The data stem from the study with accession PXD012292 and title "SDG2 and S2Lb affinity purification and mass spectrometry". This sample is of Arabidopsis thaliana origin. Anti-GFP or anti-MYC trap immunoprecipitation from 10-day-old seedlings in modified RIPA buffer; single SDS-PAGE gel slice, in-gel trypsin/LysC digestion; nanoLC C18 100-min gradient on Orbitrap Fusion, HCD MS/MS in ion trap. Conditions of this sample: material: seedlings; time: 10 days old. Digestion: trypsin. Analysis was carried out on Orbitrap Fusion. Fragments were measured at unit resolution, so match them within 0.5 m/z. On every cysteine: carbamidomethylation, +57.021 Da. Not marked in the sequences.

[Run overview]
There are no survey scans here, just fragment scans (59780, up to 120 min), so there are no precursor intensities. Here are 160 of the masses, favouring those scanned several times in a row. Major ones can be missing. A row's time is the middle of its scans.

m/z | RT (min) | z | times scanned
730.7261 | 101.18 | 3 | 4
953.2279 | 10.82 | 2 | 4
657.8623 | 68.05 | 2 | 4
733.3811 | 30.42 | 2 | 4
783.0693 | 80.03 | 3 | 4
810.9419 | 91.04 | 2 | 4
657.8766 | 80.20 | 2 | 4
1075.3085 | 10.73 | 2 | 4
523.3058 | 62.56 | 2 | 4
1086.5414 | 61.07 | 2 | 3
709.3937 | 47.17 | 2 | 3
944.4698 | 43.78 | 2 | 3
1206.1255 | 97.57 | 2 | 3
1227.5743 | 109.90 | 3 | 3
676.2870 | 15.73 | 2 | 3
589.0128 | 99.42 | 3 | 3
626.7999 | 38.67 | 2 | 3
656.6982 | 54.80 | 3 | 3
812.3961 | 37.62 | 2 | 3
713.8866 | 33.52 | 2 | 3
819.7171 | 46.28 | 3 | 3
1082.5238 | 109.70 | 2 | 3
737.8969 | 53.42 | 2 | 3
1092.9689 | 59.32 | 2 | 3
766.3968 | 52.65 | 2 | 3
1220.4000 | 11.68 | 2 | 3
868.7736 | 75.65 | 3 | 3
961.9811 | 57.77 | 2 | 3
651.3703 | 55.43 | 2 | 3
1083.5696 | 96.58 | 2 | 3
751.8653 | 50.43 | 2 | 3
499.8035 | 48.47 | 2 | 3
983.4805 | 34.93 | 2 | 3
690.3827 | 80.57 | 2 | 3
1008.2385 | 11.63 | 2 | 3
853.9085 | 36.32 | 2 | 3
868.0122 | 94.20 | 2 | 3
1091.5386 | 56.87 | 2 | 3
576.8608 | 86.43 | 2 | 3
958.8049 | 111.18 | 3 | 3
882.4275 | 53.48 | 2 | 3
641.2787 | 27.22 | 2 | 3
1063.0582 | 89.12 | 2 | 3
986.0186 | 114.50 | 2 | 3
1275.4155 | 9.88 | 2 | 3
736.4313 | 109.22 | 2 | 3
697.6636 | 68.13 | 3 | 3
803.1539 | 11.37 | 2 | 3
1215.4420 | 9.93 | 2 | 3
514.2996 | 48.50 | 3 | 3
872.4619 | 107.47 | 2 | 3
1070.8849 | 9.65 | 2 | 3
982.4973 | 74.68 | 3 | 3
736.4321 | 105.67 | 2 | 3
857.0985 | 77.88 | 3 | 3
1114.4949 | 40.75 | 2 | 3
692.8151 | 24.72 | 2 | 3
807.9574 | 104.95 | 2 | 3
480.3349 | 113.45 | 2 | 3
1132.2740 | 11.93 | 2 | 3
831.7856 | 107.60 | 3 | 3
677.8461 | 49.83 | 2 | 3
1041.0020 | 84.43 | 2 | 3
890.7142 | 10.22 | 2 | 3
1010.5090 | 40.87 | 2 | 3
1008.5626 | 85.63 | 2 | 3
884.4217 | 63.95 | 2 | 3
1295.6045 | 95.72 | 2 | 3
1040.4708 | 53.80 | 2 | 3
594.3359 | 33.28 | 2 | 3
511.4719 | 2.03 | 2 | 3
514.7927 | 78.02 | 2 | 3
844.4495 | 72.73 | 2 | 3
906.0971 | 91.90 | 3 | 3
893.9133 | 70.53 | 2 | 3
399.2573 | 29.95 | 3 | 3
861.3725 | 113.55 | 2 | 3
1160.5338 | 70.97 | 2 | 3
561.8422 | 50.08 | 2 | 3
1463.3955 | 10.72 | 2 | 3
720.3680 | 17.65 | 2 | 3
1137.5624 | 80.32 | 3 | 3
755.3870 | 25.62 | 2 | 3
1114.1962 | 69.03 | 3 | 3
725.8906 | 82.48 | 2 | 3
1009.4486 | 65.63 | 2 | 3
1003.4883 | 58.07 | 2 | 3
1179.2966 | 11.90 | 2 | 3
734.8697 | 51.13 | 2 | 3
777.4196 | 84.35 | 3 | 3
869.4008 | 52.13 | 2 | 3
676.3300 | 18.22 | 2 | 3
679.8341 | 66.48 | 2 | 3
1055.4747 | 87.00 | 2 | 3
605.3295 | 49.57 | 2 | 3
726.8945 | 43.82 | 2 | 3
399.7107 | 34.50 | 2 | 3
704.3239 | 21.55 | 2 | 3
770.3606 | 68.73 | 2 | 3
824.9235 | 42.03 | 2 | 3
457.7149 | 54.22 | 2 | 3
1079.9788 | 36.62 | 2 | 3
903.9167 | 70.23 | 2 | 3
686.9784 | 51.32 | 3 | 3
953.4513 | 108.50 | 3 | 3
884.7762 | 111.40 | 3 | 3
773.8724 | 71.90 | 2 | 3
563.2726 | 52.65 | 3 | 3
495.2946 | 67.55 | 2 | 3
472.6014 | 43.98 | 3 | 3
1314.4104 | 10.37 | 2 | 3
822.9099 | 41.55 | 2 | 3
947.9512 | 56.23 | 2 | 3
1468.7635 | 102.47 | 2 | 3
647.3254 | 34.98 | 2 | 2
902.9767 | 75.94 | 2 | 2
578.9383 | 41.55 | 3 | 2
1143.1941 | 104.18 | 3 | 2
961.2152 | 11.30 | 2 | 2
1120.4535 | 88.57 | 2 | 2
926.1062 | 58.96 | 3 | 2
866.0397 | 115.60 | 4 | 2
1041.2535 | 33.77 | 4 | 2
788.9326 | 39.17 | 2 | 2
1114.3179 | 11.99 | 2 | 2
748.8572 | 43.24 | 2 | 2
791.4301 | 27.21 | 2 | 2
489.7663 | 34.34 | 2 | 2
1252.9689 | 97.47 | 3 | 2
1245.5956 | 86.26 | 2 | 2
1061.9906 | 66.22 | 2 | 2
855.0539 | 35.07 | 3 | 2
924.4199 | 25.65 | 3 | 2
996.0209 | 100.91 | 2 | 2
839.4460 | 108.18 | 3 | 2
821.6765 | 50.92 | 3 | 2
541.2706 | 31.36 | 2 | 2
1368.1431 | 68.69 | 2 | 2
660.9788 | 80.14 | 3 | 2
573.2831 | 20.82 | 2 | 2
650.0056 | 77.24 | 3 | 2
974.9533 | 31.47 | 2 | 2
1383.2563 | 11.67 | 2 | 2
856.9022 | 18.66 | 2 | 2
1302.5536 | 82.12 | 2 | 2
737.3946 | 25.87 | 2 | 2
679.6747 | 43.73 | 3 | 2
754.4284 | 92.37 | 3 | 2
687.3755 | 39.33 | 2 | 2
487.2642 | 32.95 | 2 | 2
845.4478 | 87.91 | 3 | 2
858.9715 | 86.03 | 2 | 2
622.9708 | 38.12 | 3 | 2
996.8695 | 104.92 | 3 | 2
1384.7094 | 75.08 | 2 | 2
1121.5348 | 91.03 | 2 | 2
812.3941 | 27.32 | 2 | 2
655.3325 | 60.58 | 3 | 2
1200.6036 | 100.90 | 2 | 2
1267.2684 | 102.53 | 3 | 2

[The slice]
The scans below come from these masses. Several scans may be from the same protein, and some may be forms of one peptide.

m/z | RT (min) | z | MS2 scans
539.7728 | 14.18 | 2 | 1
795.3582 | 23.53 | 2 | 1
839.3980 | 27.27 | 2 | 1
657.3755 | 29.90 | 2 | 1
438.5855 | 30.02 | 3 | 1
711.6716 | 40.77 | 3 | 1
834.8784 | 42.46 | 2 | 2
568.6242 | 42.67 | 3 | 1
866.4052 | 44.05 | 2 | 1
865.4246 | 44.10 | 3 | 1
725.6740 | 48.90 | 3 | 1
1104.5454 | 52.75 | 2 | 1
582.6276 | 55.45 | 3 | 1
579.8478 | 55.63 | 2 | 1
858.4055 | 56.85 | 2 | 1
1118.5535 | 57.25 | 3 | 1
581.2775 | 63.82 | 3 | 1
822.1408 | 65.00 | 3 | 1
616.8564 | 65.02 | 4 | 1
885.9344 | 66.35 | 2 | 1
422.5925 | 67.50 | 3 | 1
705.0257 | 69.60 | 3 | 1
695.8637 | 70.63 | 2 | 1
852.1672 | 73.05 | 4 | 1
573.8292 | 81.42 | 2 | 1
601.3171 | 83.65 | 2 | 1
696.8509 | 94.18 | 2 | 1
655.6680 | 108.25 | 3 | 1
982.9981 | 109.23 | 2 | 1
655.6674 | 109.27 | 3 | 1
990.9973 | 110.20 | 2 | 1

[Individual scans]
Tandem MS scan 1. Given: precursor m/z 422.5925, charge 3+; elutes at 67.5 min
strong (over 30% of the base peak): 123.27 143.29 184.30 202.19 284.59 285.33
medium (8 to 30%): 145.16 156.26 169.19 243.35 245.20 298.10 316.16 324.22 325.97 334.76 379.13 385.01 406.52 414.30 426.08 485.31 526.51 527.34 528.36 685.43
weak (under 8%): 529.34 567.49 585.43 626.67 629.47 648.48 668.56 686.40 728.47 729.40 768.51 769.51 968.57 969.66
Putative peptide: IPRMRNLLPR
Conf.: 85%
Also possible: something unlisted (15%)
Protein: Putative nuM1 protein (At1g48920, Q94AK7)
Peak annotations: 184.30 b3^2

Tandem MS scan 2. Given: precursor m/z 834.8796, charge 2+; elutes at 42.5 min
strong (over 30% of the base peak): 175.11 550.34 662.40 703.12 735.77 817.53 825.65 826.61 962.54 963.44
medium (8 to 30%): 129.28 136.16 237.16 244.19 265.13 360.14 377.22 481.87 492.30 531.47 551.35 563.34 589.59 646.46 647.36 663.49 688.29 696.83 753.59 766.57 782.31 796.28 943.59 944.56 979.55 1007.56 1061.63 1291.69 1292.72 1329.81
Putative peptide: YTIDDVHYVADSDR
Conf.: 99%
Also possible: none
Protein: Ketose-bisphosphate aldolase class-II family protein (At1g18270, F4IAP5)
Peak annotations: 175.11 y1, 377.22 y3, 492.30 y4, 563.34 y5, 662.40 y6, 825.65 y7, 962.54 y8, 481.87 y8^2, 1061.63 y9, 531.47 y9^2, 1291.69 y11, 646.46 y11^2, 703.12 y12^2, 753.59 y13^2, 265.13 b2, 1007.56 b8, 1292.72 b11, 237.16 a2, 979.55 a8, 360.14 b3-H2O or y3-NH3, 963.44 y8 iso1

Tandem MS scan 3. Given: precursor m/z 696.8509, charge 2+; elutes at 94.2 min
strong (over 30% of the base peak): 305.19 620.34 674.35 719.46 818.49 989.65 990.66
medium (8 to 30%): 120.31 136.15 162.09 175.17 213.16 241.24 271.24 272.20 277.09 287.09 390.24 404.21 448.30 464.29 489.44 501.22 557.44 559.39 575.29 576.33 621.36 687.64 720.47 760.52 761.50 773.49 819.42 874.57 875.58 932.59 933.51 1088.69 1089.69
Putative peptide: [Acetyl]-FDVGNVVMVTGGR
Conf.: 85%
Also possible: something unlisted (15%)
Protein: Small ribosomal subunit protein eS4z (RPS4A, Q93VH9) (or a close relative)
Peak annotations: 175.17 y1, 390.24 y4, 489.44 y5, 620.34 y6, 719.46 y7, 818.49 y8, 932.59 y9, 989.65 y10, 1088.69 y11, 305.19 b2, 404.21 b3, 575.29 b5, 674.35 b6, 773.49 b7, 271.24 y3-H2O, 287.09 b2-H2O, 162.09 a1, 277.09 a2, 621.36 y6 iso1, 720.47 y7 iso1, 819.42 y8 iso1, 933.51 y9 iso1, 990.66 y10 iso1, 1089.69 y11 iso1

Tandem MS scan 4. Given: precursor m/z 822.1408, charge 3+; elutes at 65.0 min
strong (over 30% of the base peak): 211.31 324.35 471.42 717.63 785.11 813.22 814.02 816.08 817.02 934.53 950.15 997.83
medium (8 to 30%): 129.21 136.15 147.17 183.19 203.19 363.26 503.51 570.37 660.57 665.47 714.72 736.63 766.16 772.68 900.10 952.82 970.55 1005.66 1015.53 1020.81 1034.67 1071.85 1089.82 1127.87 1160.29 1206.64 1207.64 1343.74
Putative peptide: IPLTIQHALNSTGIALNHVPAGVK
Conf.: 90%
Also possible: none
Protein: Endonuclease or glycosyl hydrolase (AN1_LOCUS16600, A0A654FJZ8)
Peak annotations: 147.17 y1, 471.42 y5, 570.37 y6, 934.53 y9, 1005.66 y10, 503.51 y10^2, 900.10 y18^2, 1020.81 y20^2, 714.72 y21^3, 1127.87 y22^2, 211.31 b2, 324.35 b3, 766.16 b15^2, 997.83 b19^2, 129.21 y1-H2O, 183.19 a2, 816.08 precursor-H2O^3

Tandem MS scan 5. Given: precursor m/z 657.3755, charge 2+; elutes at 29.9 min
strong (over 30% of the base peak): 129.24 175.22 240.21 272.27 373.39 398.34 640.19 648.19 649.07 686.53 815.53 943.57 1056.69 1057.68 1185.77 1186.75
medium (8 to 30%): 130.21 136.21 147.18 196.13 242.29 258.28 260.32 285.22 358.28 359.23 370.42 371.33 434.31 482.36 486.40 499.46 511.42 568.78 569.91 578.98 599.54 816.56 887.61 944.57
Putative peptide: KEIQESLLTPR
Conf.: 99%
Also possible: none
Protein: Magnesium-protoporphyrin IX monomethyl ester [oxidative] cyclase, chloroplastic (CRD1, Q9M591)
Peak annotations: 175.22 y1, 272.27 y2, 373.39 y3, 486.40 y4, 599.54 y5, 686.53 y6, 815.53 y7, 943.57 y8, 1056.69 y9, 1185.77 y10, 258.28 b2, 371.33 b3, 499.46 b4, 358.28 b6^2, 240.21 b2-H2O, 482.36 b4-NH3, 648.19 precursor-H2O^2, 816.56 y7 iso1, 944.57 y8 iso1, 1057.68 y9 iso1, 1186.75 y10 iso1

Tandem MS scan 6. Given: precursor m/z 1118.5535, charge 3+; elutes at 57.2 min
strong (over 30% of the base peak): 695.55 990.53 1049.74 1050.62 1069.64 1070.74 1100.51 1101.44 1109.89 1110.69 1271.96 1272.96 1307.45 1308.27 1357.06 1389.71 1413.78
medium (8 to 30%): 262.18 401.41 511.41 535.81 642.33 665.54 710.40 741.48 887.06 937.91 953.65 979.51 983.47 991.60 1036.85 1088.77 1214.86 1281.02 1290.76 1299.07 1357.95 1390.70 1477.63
Putative peptide: AESLQLVANQTTPKPGSEIPSSQPLDSNSDSR
Conf.: 90%
Also possible: none
Protein: Endonuclease or glycosyl hydrolase (AN1_LOCUS16600, A0A654FJZ8)
Peak annotations: 262.18 y2, 665.54 y6, 990.53 y9, 1389.71 y13, 695.55 y13^2, 1049.74 y20^2, 1100.51 y21^2, 1214.86 y23^2, 1271.96 y24^2, 1307.45 y25^2, 1357.06 y26^2, 1477.63 y28^2, 401.41 b4, 642.33 b6, 741.48 b7, 983.47 b19^2, 511.41 b5-H2O, 1109.89 b22-H2O^2, 991.60 y9 iso1, 1390.70 y13 iso1

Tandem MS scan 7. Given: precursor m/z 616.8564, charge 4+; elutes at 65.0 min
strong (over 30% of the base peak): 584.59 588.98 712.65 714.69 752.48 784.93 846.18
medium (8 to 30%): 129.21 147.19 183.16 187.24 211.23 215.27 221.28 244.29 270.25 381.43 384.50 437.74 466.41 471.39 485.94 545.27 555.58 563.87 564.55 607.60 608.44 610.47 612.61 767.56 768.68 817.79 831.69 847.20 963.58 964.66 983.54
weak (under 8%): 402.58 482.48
The same neutral mass as scan 4, at another charge and at about the same time. Recurring here: that scan's b2, y1, y5 and y21^3.
Putative peptide: IPLTIQHALNSTGIALNHVPAGVK
Conf.: 90%
Also possible: none
Protein: Endonuclease or glycosyl hydrolase (AN1_LOCUS16600, A0A654FJZ8)
Peak annotations: 147.19 y1, 471.39 y5, 831.69 y17^2, 714.69 y21^3, 752.48 y22^3, 784.93 y23^3, 211.23 b2, 402.58 b7^2, 437.74 b8^2, 183.16 a2, 612.61 precursor-H2O^4

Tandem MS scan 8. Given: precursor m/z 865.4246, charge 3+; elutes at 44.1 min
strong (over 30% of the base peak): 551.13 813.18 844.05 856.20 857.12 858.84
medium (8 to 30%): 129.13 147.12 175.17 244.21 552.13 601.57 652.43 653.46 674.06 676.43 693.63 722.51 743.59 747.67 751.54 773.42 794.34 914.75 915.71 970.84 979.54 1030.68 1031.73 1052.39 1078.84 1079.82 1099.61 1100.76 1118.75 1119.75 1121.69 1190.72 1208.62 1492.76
Putative peptide: no confident match

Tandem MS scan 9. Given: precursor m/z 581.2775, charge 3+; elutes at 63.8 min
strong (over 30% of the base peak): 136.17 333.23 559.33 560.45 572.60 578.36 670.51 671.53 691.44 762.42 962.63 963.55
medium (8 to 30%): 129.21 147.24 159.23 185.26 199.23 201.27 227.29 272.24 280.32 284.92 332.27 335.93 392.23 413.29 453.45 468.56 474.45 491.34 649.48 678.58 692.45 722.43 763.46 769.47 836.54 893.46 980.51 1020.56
Putative peptide: [Delta:H(2)C(2)]-DLHDAIASGNYPEWK
Conf.: 75%
Also possible: something unlisted (25%)
Protein: Catalase-3 (CAT3, Q42547), if the peptide is right
Peak annotations: 147.24 y1, 333.23 y2, 559.33 y4, 280.32 y4^2, 722.43 y5, 836.54 y6, 893.46 y7, 980.51 y8, 392.23 b3, 578.36 b5, 691.44 b6, 762.42 b7, 1020.56 b10, 129.21 y1-H2O, 227.29 a2, 136.17 immonium Y, 159.23 immonium W, 560.45 y4 iso1, 692.45 b6 iso1, 763.46 b7 iso1

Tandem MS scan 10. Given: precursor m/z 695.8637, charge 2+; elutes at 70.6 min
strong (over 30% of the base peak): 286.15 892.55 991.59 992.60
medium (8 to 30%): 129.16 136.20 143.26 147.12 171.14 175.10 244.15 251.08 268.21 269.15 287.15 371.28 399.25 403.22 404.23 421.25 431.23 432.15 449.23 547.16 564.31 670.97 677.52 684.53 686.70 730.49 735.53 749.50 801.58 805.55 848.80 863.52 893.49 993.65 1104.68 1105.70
Putative peptide: GLDLENGDFVAIK
Conf.: 99%
Also possible: none
Protein: MAP3K epsilon protein kinase 1 (M3KE1, Q9LJD8) (or a close relative)
Peak annotations: 147.12 y1, 749.50 y7, 863.52 y8, 1105.70 y10, 171.14 b2, 286.15 b3, 399.25 b4, 129.16 y1-H2O, 268.21 b3-H2O, 269.15 b3-NH3, 143.26 a2, 371.28 a4, 686.70 precursor-H2O^2

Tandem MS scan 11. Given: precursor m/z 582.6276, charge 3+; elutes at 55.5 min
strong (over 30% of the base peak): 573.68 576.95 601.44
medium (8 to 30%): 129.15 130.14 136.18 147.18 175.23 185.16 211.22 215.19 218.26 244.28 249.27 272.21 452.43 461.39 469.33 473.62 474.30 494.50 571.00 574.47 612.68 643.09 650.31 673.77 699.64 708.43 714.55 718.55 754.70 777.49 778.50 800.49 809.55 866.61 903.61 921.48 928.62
Putative peptide: [Delta:H(2)C(2)]-HM[Oxidation]EGFGVHTYTLIAK
Conf.: 75%
Also possible: [Delta:H(2)C(2)]-H[Oxidation]MEGFGVHTYTLIAK (5%); something unlisted (20%)
Too few site-determining ions to place the modification firmly.
Protein: Catalase-3 (CAT3, Q42547)
Peak annotations, assuming the first: 147.18 y1, 218.26 y2, 809.55 y7, 718.55 y13^2, 249.27 b4^2, 601.44 b10^2, 129.15 y1-H2O, 469.33 b8^2 or a4, 708.43 y6 or b12^2, 800.49 b14^2 or b7, 576.95 precursor-H2O^3, 136.18 immonium Y

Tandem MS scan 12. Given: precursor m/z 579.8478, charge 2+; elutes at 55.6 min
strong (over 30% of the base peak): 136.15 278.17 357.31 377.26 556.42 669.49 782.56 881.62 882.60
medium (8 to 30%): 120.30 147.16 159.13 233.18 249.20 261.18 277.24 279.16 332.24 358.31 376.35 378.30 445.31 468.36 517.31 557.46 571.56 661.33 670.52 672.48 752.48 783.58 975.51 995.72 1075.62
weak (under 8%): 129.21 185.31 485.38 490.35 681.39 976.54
Putative peptide: YNVLLAQPLK
Conf.: 99%
Also possible: none
Protein: Endonuclease or glycosyl hydrolase (AN1_LOCUS16600, A0A654FJZ8)
Peak annotations: 147.16 y1, 357.31 y3, 485.38 y4, 556.42 y5, 669.49 y6, 782.56 y7, 881.62 y8, 995.72 y9, 278.17 b2, 377.26 b3, 490.35 b4, 129.21 y1-H2O, 468.36 y4-NH3, 261.18 b2-NH3, 358.31 y3 iso1, 378.30 b3 iso1, 557.46 y5 iso1, 670.52 y6 iso1, 783.58 y7 iso1, 882.60 y8 iso1

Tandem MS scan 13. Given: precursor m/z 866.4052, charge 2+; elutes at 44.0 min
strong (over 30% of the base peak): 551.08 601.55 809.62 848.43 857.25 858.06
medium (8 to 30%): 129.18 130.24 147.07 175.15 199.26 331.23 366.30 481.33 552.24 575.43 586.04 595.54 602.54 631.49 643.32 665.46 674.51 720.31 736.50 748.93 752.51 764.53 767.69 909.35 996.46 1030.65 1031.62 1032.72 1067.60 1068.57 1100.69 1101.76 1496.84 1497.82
Putative peptide: DLHDAIASGNYPEW[Oxidation]K
Conf.: 75%
Also possible: something unlisted (25%)
Protein: Catalase-3 (CAT3, Q42547), if the peptide is right
Peak annotations: 575.43 y4, 996.46 y8, 1067.60 y9, 752.51 y13^2, 366.30 b3, 481.33 b4, 665.46 b6, 736.50 b7, 129.18 y1-H2O, 331.23 y2-H2O, 857.25 precursor-H2O^2

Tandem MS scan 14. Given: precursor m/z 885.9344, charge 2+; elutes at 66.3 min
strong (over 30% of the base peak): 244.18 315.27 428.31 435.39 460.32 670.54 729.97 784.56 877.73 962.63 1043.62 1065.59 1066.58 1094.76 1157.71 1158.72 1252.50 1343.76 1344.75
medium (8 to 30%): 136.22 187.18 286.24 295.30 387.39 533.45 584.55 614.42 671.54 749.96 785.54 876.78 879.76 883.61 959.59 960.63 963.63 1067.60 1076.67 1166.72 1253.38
Putative peptide: NEALWNCVNPLGANAK
Conf.: 99%
Also possible: none
Protein: Endonuclease or glycosyl hydrolase (AN1_LOCUS16600, A0A654FJZ8)
Peak annotations: 460.32 y5, 670.54 y7, 784.56 y8, 883.61 y9, 1043.62 y10, 1157.71 y11, 1343.76 y12, 244.18 b2, 315.27 b3, 428.31 b4, 614.42 b5, 959.59 a8, 876.78 precursor-H2O^2, 671.54 y7 iso1, 785.54 y8 iso1, 1158.72 y11 iso1, 1344.75 y12 iso1

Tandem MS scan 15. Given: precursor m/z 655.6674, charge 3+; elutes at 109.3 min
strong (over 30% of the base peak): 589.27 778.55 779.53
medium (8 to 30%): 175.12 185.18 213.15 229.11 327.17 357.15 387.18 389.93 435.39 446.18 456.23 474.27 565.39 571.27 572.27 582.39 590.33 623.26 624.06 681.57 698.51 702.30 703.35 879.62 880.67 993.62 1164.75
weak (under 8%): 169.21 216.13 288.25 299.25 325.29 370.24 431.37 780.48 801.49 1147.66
Putative peptide: [Delta:H(2)C(2)]-EGNFDLVGNNTPVFFIR
Conf.: 90%
Also possible: none
Protein: Catalase-3 (CAT3, Q42547)
Peak annotations: 175.12 y1, 288.25 y2, 435.39 y3, 582.39 y4, 681.57 y5, 778.55 y6, 389.93 y6^2, 879.62 y7, 993.62 y8, 1164.75 y10, 213.15 b2, 327.17 b3, 474.27 b4, 589.27 b5, 702.30 b6, 801.49 b7, 565.39 y4-NH3, 431.37 y7-H2O^2, 1147.66 y10-NH3, 456.23 b4-H2O, 571.27 b5-H2O, 185.18 a2, 299.25 a3, 590.33 b5 iso1, 703.35 b6 iso1, 779.53 y6 iso1

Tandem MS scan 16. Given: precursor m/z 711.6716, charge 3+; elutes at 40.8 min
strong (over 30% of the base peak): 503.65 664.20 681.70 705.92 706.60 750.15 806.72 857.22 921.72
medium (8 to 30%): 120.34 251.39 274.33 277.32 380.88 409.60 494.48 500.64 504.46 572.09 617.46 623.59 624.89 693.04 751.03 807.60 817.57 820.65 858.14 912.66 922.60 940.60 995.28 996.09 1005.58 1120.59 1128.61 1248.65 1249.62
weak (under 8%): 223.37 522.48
Putative peptide: GSFETIHIQDSTGHEFATR
Conf.: 99%
Also possible: none
Protein: Small ribosomal subunit protein eS4z (RPS4A, Q93VH9) (or a close relative)
Peak annotations: 494.48 y4, 623.59 y5, 380.88 y6^2, 817.57 y7, 409.60 y7^2, 1005.58 y9, 503.65 y9^2, 1120.59 y10, 1248.65 y11, 624.89 y11^2, 681.70 y12^2, 750.15 y13^2, 500.64 y13^3, 806.72 y14^2, 857.22 y15^2, 572.09 y15^3, 921.72 y16^2, 995.28 y17^2, 693.04 y18^3, 522.48 b5, 1128.61 b10, 820.65 b15^2, 912.66 y16-H2O^2, 274.33 b3-H2O, 617.46 b6-H2O, 705.92 precursor-H2O^3, 120.34 immonium F, 1249.62 y11 iso1

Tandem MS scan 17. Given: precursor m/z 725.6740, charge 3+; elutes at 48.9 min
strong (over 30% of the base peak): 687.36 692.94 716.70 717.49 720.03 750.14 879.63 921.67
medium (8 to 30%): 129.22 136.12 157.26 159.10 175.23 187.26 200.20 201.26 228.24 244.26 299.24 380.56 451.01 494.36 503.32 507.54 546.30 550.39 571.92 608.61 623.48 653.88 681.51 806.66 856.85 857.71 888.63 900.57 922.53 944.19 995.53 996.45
Relative to scan 16, this peptide measures about 42.01 Da heavier. Shared peaks include that scan's y9^2, y12^2, y13^2, y14^2, y15^2, y15^3, y16^2 and y18^3.
Putative peptide: [Acetyl]-GSFETIHIQDSTGHEFATR
Conf.: 80%
Also possible: something unlisted (20%)
Protein: Small ribosomal subunit protein eS4z (RPS4A, Q93VH9) (or a close relative), if the peptide is right
Peak annotations: 175.23 y1, 494.36 y4, 623.48 y5, 503.32 y9^2, 681.51 y12^2, 750.14 y13^2, 806.66 y14^2, 856.85 y15^2, 571.92 y15^3, 921.67 y16^2, 692.94 y18^3, 187.26 b2, 546.30 b5-H2O, 159.10 a2, 720.03 precursor-H2O^3

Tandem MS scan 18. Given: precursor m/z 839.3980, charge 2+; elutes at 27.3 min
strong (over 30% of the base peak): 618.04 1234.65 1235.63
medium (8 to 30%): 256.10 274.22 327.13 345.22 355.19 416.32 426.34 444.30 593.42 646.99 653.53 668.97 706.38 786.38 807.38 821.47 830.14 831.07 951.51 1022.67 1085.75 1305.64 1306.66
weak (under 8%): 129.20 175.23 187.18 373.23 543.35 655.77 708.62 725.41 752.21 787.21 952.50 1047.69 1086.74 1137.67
Putative peptide: VSSVAPDASTSGTEDVR
Conf.: 99%
Also possible: none
Protein: MAP3K epsilon protein kinase 1 (M3KE1, Q9LJD8)
Peak annotations: 175.23 y1, 951.51 y9, 1022.67 y10, 1137.67 y11, 1234.65 y12, 618.04 y12^2, 1305.64 y13, 653.53 y13^2, 187.18 b2, 373.23 b4, 444.30 b5, 256.10 b3-H2O, 355.19 b4-H2O, 426.34 b5-H2O, 345.22 a4, 416.32 a5, 274.22 b3 or y2, 952.50 y9 iso1, 1235.63 y12 iso1, 1306.66 y13 iso1

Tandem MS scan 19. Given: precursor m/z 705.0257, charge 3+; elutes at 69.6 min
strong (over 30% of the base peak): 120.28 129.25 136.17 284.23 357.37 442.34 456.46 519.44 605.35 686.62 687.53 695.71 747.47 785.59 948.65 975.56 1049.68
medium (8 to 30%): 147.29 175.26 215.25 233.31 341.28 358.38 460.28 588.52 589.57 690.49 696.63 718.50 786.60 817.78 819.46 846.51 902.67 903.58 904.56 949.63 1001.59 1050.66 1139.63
Putative peptide: RVLFSDVSAYEVDLGTDAR
Conf.: 90%
Also possible: none
Protein: 10 kDa chaperonin 2, chloroplastic (CPN10-2, O80504)
Peak annotations: 175.26 y1, 519.44 y5, 747.47 y7, 846.51 y8, 605.35 y11^2, 718.50 b6, 129.25 a1, 341.28 a3, 690.49 a6, 975.56 y9 or b9, 120.28 immonium F, 136.17 immonium Y

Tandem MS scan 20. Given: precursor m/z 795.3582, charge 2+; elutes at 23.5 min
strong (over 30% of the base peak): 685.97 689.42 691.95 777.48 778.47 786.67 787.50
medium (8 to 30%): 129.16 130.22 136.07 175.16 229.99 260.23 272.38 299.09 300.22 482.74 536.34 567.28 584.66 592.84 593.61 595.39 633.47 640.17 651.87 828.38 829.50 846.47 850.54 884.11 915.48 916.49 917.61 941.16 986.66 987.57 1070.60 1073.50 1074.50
Putative peptide: LSSTQSASSACFSEK
Conf.: 90%
Also possible: none
Protein: ZFYVE26-like TPR repeats domain-containing protein (C24_LOCUS8816, A0A5S9X165)
Peak annotations: 828.38 y7, 915.48 y8, 986.66 y9, 1073.50 y10, 651.87 y12^2, 129.16 y1-H2O, 260.23 a3, 786.67 precursor-H2O^2, 916.49 y8 iso1, 987.57 y9 iso1, 1074.50 y10 iso1

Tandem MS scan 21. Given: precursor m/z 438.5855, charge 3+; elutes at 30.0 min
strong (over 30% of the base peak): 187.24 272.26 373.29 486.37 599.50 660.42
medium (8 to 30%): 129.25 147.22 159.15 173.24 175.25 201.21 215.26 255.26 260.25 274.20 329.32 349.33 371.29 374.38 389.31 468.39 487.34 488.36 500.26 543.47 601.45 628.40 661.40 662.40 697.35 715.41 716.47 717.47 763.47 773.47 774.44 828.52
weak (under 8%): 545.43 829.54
The same neutral mass as scan 5, at another charge and at about the same time. The peaks in common include scan 5's b3, y1, y2, y3, y4 and y5.
Putative peptide: KEIQESLLTPR
Conf.: 99%
Also possible: none
Protein: Magnesium-protoporphyrin IX monomethyl ester [oxidative] cyclase, chloroplastic (CRD1, Q9M591)
Peak annotations: 175.25 y1, 272.26 y2, 373.29 y3, 187.24 y3^2, 486.37 y4, 599.50 y5, 371.29 b3, 628.40 b5, 715.41 b6, 828.52 b7, 468.39 y4-H2O, 349.33 b6-H2O^2, 374.38 y3 iso1, 487.34 y4 iso1, 829.54 b7 iso1

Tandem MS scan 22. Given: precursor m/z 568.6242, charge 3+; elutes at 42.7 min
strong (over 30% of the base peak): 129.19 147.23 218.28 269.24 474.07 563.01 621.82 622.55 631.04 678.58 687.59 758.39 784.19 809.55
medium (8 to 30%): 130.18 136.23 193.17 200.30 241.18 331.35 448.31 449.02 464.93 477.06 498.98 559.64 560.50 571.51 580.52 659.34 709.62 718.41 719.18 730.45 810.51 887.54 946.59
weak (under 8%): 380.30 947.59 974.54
Putative peptide: HMEGFGVHTYTLIAK
Conf.: 99%
Also possible: none
Protein: Catalase-3 (CAT3, Q42547)
Peak annotations: 147.23 y1, 218.28 y2, 331.35 y3, 809.55 y7, 946.59 y8, 474.07 y8^2, 718.41 y13^2, 784.19 y14^2, 269.24 b2, 659.34 b6, 758.39 b7, 448.31 b8^2, 498.98 b9^2, 580.52 b10^2, 631.04 b11^2, 687.59 b12^2, 129.19 y1-H2O, 464.93 y8-H2O^2, 709.62 y13-H2O^2, 571.51 b10-H2O^2, 621.82 b11-H2O^2, 678.58 b12-H2O^2, 241.18 a2, 563.01 precursor-H2O^3, 136.23 immonium Y, 810.51 y7 iso1, 947.59 y8 iso1

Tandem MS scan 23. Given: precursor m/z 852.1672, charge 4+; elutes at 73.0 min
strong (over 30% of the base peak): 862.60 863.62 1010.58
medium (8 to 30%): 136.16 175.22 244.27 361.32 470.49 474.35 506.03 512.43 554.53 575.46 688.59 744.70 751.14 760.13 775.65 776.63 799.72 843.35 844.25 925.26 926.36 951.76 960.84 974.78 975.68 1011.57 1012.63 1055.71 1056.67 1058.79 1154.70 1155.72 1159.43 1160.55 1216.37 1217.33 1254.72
Putative peptide: YRPSSAYNAPFYTTN[Deamidated]GGAPVSNNISSLTIGER
Conf.: 65%
Also possible: YRPSSAYNAPFYTTNGGAPVSNN[Deamidated]ISSLTIGER (10%); YRPSSAYNAPFYTTNGGAPVSNNISSLTIGER as its M+1 isotope (10%); YRPSSAYNAPFYTTNGGAPVSN[Deamidated]NISSLTIGER (5%)
Protein: Catalase-3 (CAT3, Q42547)
Peak annotations, assuming the first: 175.22 y1, 361.32 y3, 474.35 y4, 575.46 y5, 688.59 y6, 775.65 y7, 862.60 y8, 975.68 y9, 470.49 b8^2, 1010.58 b9, 506.03 b9^2, 554.53 b10^2, 1254.72 b11, 760.13 b13^2, 925.26 b17^2, 960.84 b18^2, 1058.79 b20^2, 1159.43 b22^2, 1216.37 b23^2, 951.76 b18-H2O^2, 136.16 immonium Y, 776.63 y7 iso1, 863.62 y8 iso1, 1011.57 b9 iso1

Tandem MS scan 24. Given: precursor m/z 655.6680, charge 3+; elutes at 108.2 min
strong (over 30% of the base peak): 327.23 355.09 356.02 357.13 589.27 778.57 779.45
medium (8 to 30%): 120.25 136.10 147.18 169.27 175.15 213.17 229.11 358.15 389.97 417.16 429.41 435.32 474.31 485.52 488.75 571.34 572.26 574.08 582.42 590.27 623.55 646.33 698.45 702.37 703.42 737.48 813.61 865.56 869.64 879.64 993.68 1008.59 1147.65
The same precursor as scan 15. Recurring here: that scan's b6, y1, y3, y4, y6, y6^2, y7 and y8.
Putative peptide: [Delta:H(2)C(2)]-EGNFDLVGNNTPVFFIR
Conf.: 90%
Also possible: none
Protein: Catalase-3 (CAT3, Q42547)
Peak annotations: 175.15 y1, 435.32 y3, 582.42 y4, 778.57 y6, 389.97 y6^2, 879.64 y7, 993.68 y8, 213.17 b2, 327.23 b3, 474.31 b4, 589.27 b5, 702.37 b6, 1147.65 y10-NH3, 574.08 y10-H2O^2, 623.55 y11-H2O^2, 737.48 y13-H2O^2, 571.34 b5-H2O, 572.26 b5-NH3, 120.25 immonium F, 590.27 b5 iso1, 703.42 b6 iso1, 779.45 y6 iso1

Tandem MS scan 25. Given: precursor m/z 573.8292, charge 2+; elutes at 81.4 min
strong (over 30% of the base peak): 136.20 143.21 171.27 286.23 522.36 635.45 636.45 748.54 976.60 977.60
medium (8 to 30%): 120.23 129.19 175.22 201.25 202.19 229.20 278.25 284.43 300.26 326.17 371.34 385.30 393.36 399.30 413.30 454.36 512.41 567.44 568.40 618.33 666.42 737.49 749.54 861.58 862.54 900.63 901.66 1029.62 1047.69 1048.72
Putative peptide: VADLLLEFAR
Conf.: 99%
Also possible: none
Protein: MAP3K epsilon protein kinase 1 (M3KE1, Q9LJD8) (or a close relative)
Peak annotations: 175.22 y1, 393.36 y3, 522.36 y4, 635.45 y5, 748.54 y6, 861.58 y7, 976.60 y8, 1047.69 y9, 171.27 b2, 286.23 b3, 399.30 b4, 512.41 b5, 229.20 y2-NH3, 618.33 y5-NH3, 1029.62 y9-H2O, 143.21 a2, 371.34 a4, 120.23 immonium F, 636.45 y5 iso1, 749.54 y6 iso1, 862.54 y7 iso1, 977.60 y8 iso1, 1048.72 y9 iso1

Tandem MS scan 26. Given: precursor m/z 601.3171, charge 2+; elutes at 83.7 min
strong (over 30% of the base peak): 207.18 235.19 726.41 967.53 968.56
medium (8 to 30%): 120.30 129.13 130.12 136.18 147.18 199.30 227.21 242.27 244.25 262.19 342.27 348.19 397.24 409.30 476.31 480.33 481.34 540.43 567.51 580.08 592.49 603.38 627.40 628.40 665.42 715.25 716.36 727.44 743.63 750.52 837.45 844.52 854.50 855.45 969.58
Putative peptide: SFLQVFAFDK
Conf.: 99%
Also possible: none
Protein: Pentatricopeptide repeat-containing protein At5g48730, chloroplastic (At5g48730, Q9FKC3)
Peak annotations: 147.18 y1, 262.19 y2, 409.30 y3, 480.33 y4, 627.40 y5, 726.41 y6, 854.50 y7, 967.53 y8, 235.19 b2, 348.19 b3, 476.31 b4, 129.13 y1-H2O, 244.25 y2-H2O, 837.45 y7-NH3, 207.18 a2, 592.49 precursor-H2O^2

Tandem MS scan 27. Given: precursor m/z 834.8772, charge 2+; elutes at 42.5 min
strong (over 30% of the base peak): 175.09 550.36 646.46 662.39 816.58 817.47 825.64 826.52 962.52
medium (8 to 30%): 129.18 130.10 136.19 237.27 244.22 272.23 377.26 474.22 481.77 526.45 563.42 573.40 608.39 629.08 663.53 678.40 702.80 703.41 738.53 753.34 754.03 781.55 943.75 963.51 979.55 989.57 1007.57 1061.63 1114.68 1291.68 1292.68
Same precursor as scan 2 and at about the same time. The peaks in common include scan 2's y3, y5, y6, y8, y8^2, y9, y11 and y11^2.
Putative peptide: YTIDDVHYVADSDR
Conf.: 99%
Also possible: none
Protein: Ketose-bisphosphate aldolase class-II family protein (At1g18270, F4IAP5)
Peak annotations: 175.09 y1, 377.26 y3, 563.42 y5, 662.39 y6, 962.52 y8, 481.77 y8^2, 1061.63 y9, 1291.68 y11, 646.46 y11^2, 608.39 b5, 1007.57 b8, 1292.68 b11, 272.23 y2-H2O, 474.22 y4-H2O, 989.57 b8-H2O, 237.27 a2, 979.55 a8, 663.53 y6 iso1, 963.51 y8 iso1

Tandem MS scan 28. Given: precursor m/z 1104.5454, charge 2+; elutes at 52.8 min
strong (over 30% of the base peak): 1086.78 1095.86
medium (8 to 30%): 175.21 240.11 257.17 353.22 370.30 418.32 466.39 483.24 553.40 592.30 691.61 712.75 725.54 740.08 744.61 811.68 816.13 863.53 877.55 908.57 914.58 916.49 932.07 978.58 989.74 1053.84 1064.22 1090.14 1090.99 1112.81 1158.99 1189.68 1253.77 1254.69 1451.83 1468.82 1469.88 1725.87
Putative peptide: QQLISGISQM[Oxidation]QGDDTATSLAK
Conf.: 90%
Also possible: none
Protein: Ketose-bisphosphate aldolase class-II family protein (At1g18270, F4IAP5)
Peak annotations: 418.32 y4, 978.58 y10, 1253.77 y12, 1468.82 y14, 1725.87 y17, 863.53 y17^2, 257.17 b2, 370.30 b3, 483.24 b4, 240.11 b2-NH3, 353.22 b3-NH3, 466.39 b4-NH3, 553.40 b5-NH3, 691.61 y7 or y13^2, 1095.86 precursor-H2O^2, 1469.88 y14 iso1

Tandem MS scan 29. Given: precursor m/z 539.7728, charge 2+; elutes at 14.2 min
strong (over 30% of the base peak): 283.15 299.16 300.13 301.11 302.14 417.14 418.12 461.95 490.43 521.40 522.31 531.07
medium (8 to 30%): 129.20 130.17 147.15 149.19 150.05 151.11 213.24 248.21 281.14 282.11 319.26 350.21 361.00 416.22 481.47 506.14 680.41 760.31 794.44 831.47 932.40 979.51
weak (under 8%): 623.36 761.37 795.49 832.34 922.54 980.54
Putative peptide: VGGANHSHATK
Conf.: 99%
Also possible: none
Protein: Catalase-3 (CAT3, Q42547) (or a close relative)
Peak annotations: 147.15 y1, 248.21 y2, 319.26 y3, 680.41 y6, 794.44 y7, 922.54 y9, 461.95 y9^2, 979.51 y10, 490.43 y10^2, 623.36 b7, 760.31 b8, 831.47 b9, 416.22 b9^2, 932.40 b10, 481.47 y10-H2O^2, 129.20 a2 or y1-H2O, 531.07 precursor-H2O^2, 761.37 b8 iso1, 795.49 y7 iso1, 832.34 b9 iso1, 980.54 y10 iso1

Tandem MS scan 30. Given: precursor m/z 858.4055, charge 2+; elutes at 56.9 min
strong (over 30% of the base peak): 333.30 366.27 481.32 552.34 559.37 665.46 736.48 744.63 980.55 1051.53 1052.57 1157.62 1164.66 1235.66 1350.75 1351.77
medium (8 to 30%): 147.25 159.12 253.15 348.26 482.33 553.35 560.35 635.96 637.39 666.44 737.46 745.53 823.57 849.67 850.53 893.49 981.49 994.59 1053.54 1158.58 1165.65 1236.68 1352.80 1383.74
Putative peptide: DLHDAIASGNYPEWK
Conf.: 99%
Also possible: none
Protein: Catalase-3 (CAT3, Q42547)
Peak annotations: 147.25 y1, 333.30 y2, 559.37 y4, 893.49 y7, 980.55 y8, 1051.53 y9, 1164.66 y10, 1235.66 y11, 1350.75 y12, 744.63 y13^2, 366.27 b3, 481.32 b4, 552.34 b5, 665.46 b6, 736.48 b7, 823.57 b8, 994.59 b10, 1157.62 b11, 1383.74 b13, 348.26 b3-H2O, 637.39 a6, 849.67 precursor-H2O^2, 159.12 immonium W, 482.33 b4 iso1, 553.35 b5 iso1, 560.35 y4 iso1, 666.44 b6 iso1, 737.46 b7 iso1, 981.49 y8 iso1, 1052.57 y9 iso1, 1158.58 b11 iso1, 1165.65 y10 iso1, 1351.77 y12 iso1

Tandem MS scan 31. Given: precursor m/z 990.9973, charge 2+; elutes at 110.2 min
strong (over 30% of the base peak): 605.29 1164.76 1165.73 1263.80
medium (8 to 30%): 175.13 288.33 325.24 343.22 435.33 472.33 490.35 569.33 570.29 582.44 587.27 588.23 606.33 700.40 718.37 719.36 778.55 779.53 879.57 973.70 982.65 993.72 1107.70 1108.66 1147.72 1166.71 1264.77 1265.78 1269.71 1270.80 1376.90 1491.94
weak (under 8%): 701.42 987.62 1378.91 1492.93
Compared with scan 24, this peptide measures about 16.00 Da heavier. Recurring here: that scan's y1, y3, y4, y6, y7 and y8. Moved by the same mass: that scan's b3 to 343.22, b4 to 490.35, b5 to 605.29, b6 to 718.37.
Putative peptide: [Acetyl]-EGNFDLVGNNTPVFFIR
Conf.: 80%
Also possible: something unlisted (20%)
Protein: Catalase-3 (CAT3, Q42547), if the peptide is right
Peak annotations: 175.13 y1, 288.33 y2, 435.33 y3, 582.44 y4, 778.55 y6, 879.57 y7, 993.72 y8, 1107.70 y9, 1164.76 y10, 1263.80 y11, 1376.90 y12, 1491.94 y13, 343.22 b3, 490.35 b4, 605.29 b5, 718.37 b6, 1147.72 y10-NH3, 325.24 b3-H2O, 472.33 b4-H2O, 587.27 b5-H2O, 700.40 b6-H2O, 606.33 b5 iso1, 719.36 b6 iso1, 779.53 y6 iso1, 1165.73 y10 iso1, 1264.77 y11 iso1, 1492.93 y13 iso1

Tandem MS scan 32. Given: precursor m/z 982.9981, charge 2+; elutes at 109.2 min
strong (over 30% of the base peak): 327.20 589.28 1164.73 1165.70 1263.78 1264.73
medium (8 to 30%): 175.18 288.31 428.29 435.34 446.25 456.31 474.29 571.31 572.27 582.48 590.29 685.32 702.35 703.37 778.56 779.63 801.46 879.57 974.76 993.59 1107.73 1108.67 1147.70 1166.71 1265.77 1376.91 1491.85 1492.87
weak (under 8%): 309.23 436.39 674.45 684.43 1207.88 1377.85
Putative peptide: [Delta:H(2)C(2)]-EGNFDLVGNNTPVFFIR
Conf.: 40%
Also possible: something unlisted (60%)
Protein: Catalase-3 (CAT3, Q42547), if the peptide is right
Peak annotations: 175.18 y1, 288.31 y2, 435.34 y3, 582.48 y4, 778.56 y6, 879.57 y7, 993.59 y8, 1107.73 y9, 1164.73 y10, 1263.78 y11, 1376.91 y12, 1491.85 y13, 327.20 b3, 474.29 b4, 589.28 b5, 702.35 b6, 801.46 b7, 1147.70 y10-NH3, 309.23 b3-H2O, 456.31 b4-H2O, 571.31 b5-H2O, 684.43 b6-H2O, 685.32 b6-NH3, 446.25 a4, 674.45 a6, 436.39 y3 iso1, 590.29 b5 iso1, 703.37 b6 iso1, 779.63 y6 iso1, 1108.67 y9 iso1, 1165.70 y10 iso1, 1264.73 y11 iso1, 1377.85 y12 iso1, 1492.87 y13 iso1

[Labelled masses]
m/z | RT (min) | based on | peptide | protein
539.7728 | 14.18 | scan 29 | VGGANHSHATK | CAT3 (or a close relative)
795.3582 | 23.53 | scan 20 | LSSTQSASSACFSEK | ZFYVE26-like TPR repeats domain-containing protein (A0A5S9X165)
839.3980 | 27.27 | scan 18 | VSSVAPDASTSGTEDVR | M3KE1
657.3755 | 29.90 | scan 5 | KEIQESLLTPR | CRD1
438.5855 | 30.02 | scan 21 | KEIQESLLTPR | CRD1
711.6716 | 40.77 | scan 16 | GSFETIHIQDSTGHEFATR | RPS4A (or a close relative)
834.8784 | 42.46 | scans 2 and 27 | YTIDDVHYVADSDR | Ketose-bisphosphate aldolase class-II family protein (F4IAP5)
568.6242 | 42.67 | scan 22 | HMEGFGVHTYTLIAK | CAT3
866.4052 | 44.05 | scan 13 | DLHDAIASGNYPEW[Oxidation]K (uncertain) | CAT3, if the peptide is right
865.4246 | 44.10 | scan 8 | not assigned | -
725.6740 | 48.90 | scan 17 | [Acetyl]-GSFETIHIQDSTGHEFATR (uncertain) | RPS4A (or a close relative), if the peptide is right
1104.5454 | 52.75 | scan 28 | QQLISGISQM[Oxidation]QGDDTATSLAK | Ketose-bisphosphate aldolase class-II family protein (F4IAP5)
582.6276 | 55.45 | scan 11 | [Delta:H(2)C(2)]-HM[Oxidation]EGFGVHTYTLIAK (site uncertain) | CAT3
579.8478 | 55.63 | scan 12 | YNVLLAQPLK | Endonuclease or glycosyl hydrolase (A0A654FJZ8)
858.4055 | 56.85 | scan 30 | DLHDAIASGNYPEWK | CAT3
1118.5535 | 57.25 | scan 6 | AESLQLVANQTTPKPGSEIPSSQPLDSNSDSR | Endonuclease or glycosyl hydrolase (A0A654FJZ8)
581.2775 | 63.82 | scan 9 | [Delta:H(2)C(2)]-DLHDAIASGNYPEWK (uncertain) | CAT3, if the peptide is right
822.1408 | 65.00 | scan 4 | IPLTIQHALNSTGIALNHVPAGVK | Endonuclease or glycosyl hydrolase (A0A654FJZ8)
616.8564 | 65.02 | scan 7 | IPLTIQHALNSTGIALNHVPAGVK | Endonuclease or glycosyl hydrolase (A0A654FJZ8)
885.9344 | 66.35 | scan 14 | NEALWNCVNPLGANAK | Endonuclease or glycosyl hydrolase (A0A654FJZ8)
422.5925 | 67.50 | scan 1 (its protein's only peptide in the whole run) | IPRMRNLLPR | Putative nuM1 protein (Q94AK7) (rests on one peptide)
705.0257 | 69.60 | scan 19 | RVLFSDVSAYEVDLGTDAR | CPN10-2
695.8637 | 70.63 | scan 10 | GLDLENGDFVAIK | M3KE1 (or a close relative)
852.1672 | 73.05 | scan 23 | YRPSSAYNAPFYTTN[Deamidated]GGAPVSNNISSLTIGER (modification uncertain) | CAT3
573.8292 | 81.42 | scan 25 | VADLLLEFAR | M3KE1 (or a close relative)
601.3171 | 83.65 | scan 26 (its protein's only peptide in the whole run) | SFLQVFAFDK | At5g48730 (rests on one peptide)
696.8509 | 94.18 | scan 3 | [Acetyl]-FDVGNVVMVTGGR | RPS4A (or a close relative)
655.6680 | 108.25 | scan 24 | [Delta:H(2)C(2)]-EGNFDLVGNNTPVFFIR | CAT3
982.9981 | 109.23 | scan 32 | [Delta:H(2)C(2)]-EGNFDLVGNNTPVFFIR (only a guess) | CAT3, if the peptide is right
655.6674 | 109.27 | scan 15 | [Delta:H(2)C(2)]-EGNFDLVGNNTPVFFIR | CAT3
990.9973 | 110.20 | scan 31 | [Acetyl]-EGNFDLVGNNTPVFFIR (uncertain) | CAT3, if the peptide is right

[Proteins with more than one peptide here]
- Scans 2, 27 and 28: 2 peptides of Ketose-bisphosphate aldolase class-II family protein (At1g18270, F4IAP5). These scans cover residues 266-286 and 773-786 of its 1393 residues.
- Scans 3 and 16: 2 peptides of Small ribosomal subunit protein eS4z (RPS4A, Q93VH9). These scans cover residues 175-187 and 203-221 of its 261 residues. Each could also come from a close relative. Scan 17 may belong here too.
- Scans 4, 6, 7, 12 and 14: 4 peptides of Endonuclease or glycosyl hydrolase (AN1_LOCUS16600, A0A654FJZ8). These scans cover residues 78-101, 146-155, 183-214 and 561-576 of its 673 residues.
- Scans 10, 18 and 25: 3 peptides of MAP3K epsilon protein kinase 1 (M3KE1, Q9LJD8). These scans cover residues 37-49, 853-869 and 1050-1059 of its 1368 residues. 2 of the peptides could also come from a close relative.
- Scans 11, 15, 22, 23, 24, 29 and 30: 5 peptides of Catalase-3 (CAT3, Q42547). These scans cover residues 6-37, 130-146, 201-215 and 243-268 of its 492 residues. 1 of the peptides could also come from a close relative. Scans 9, 13, 31 and 32 may belong here too.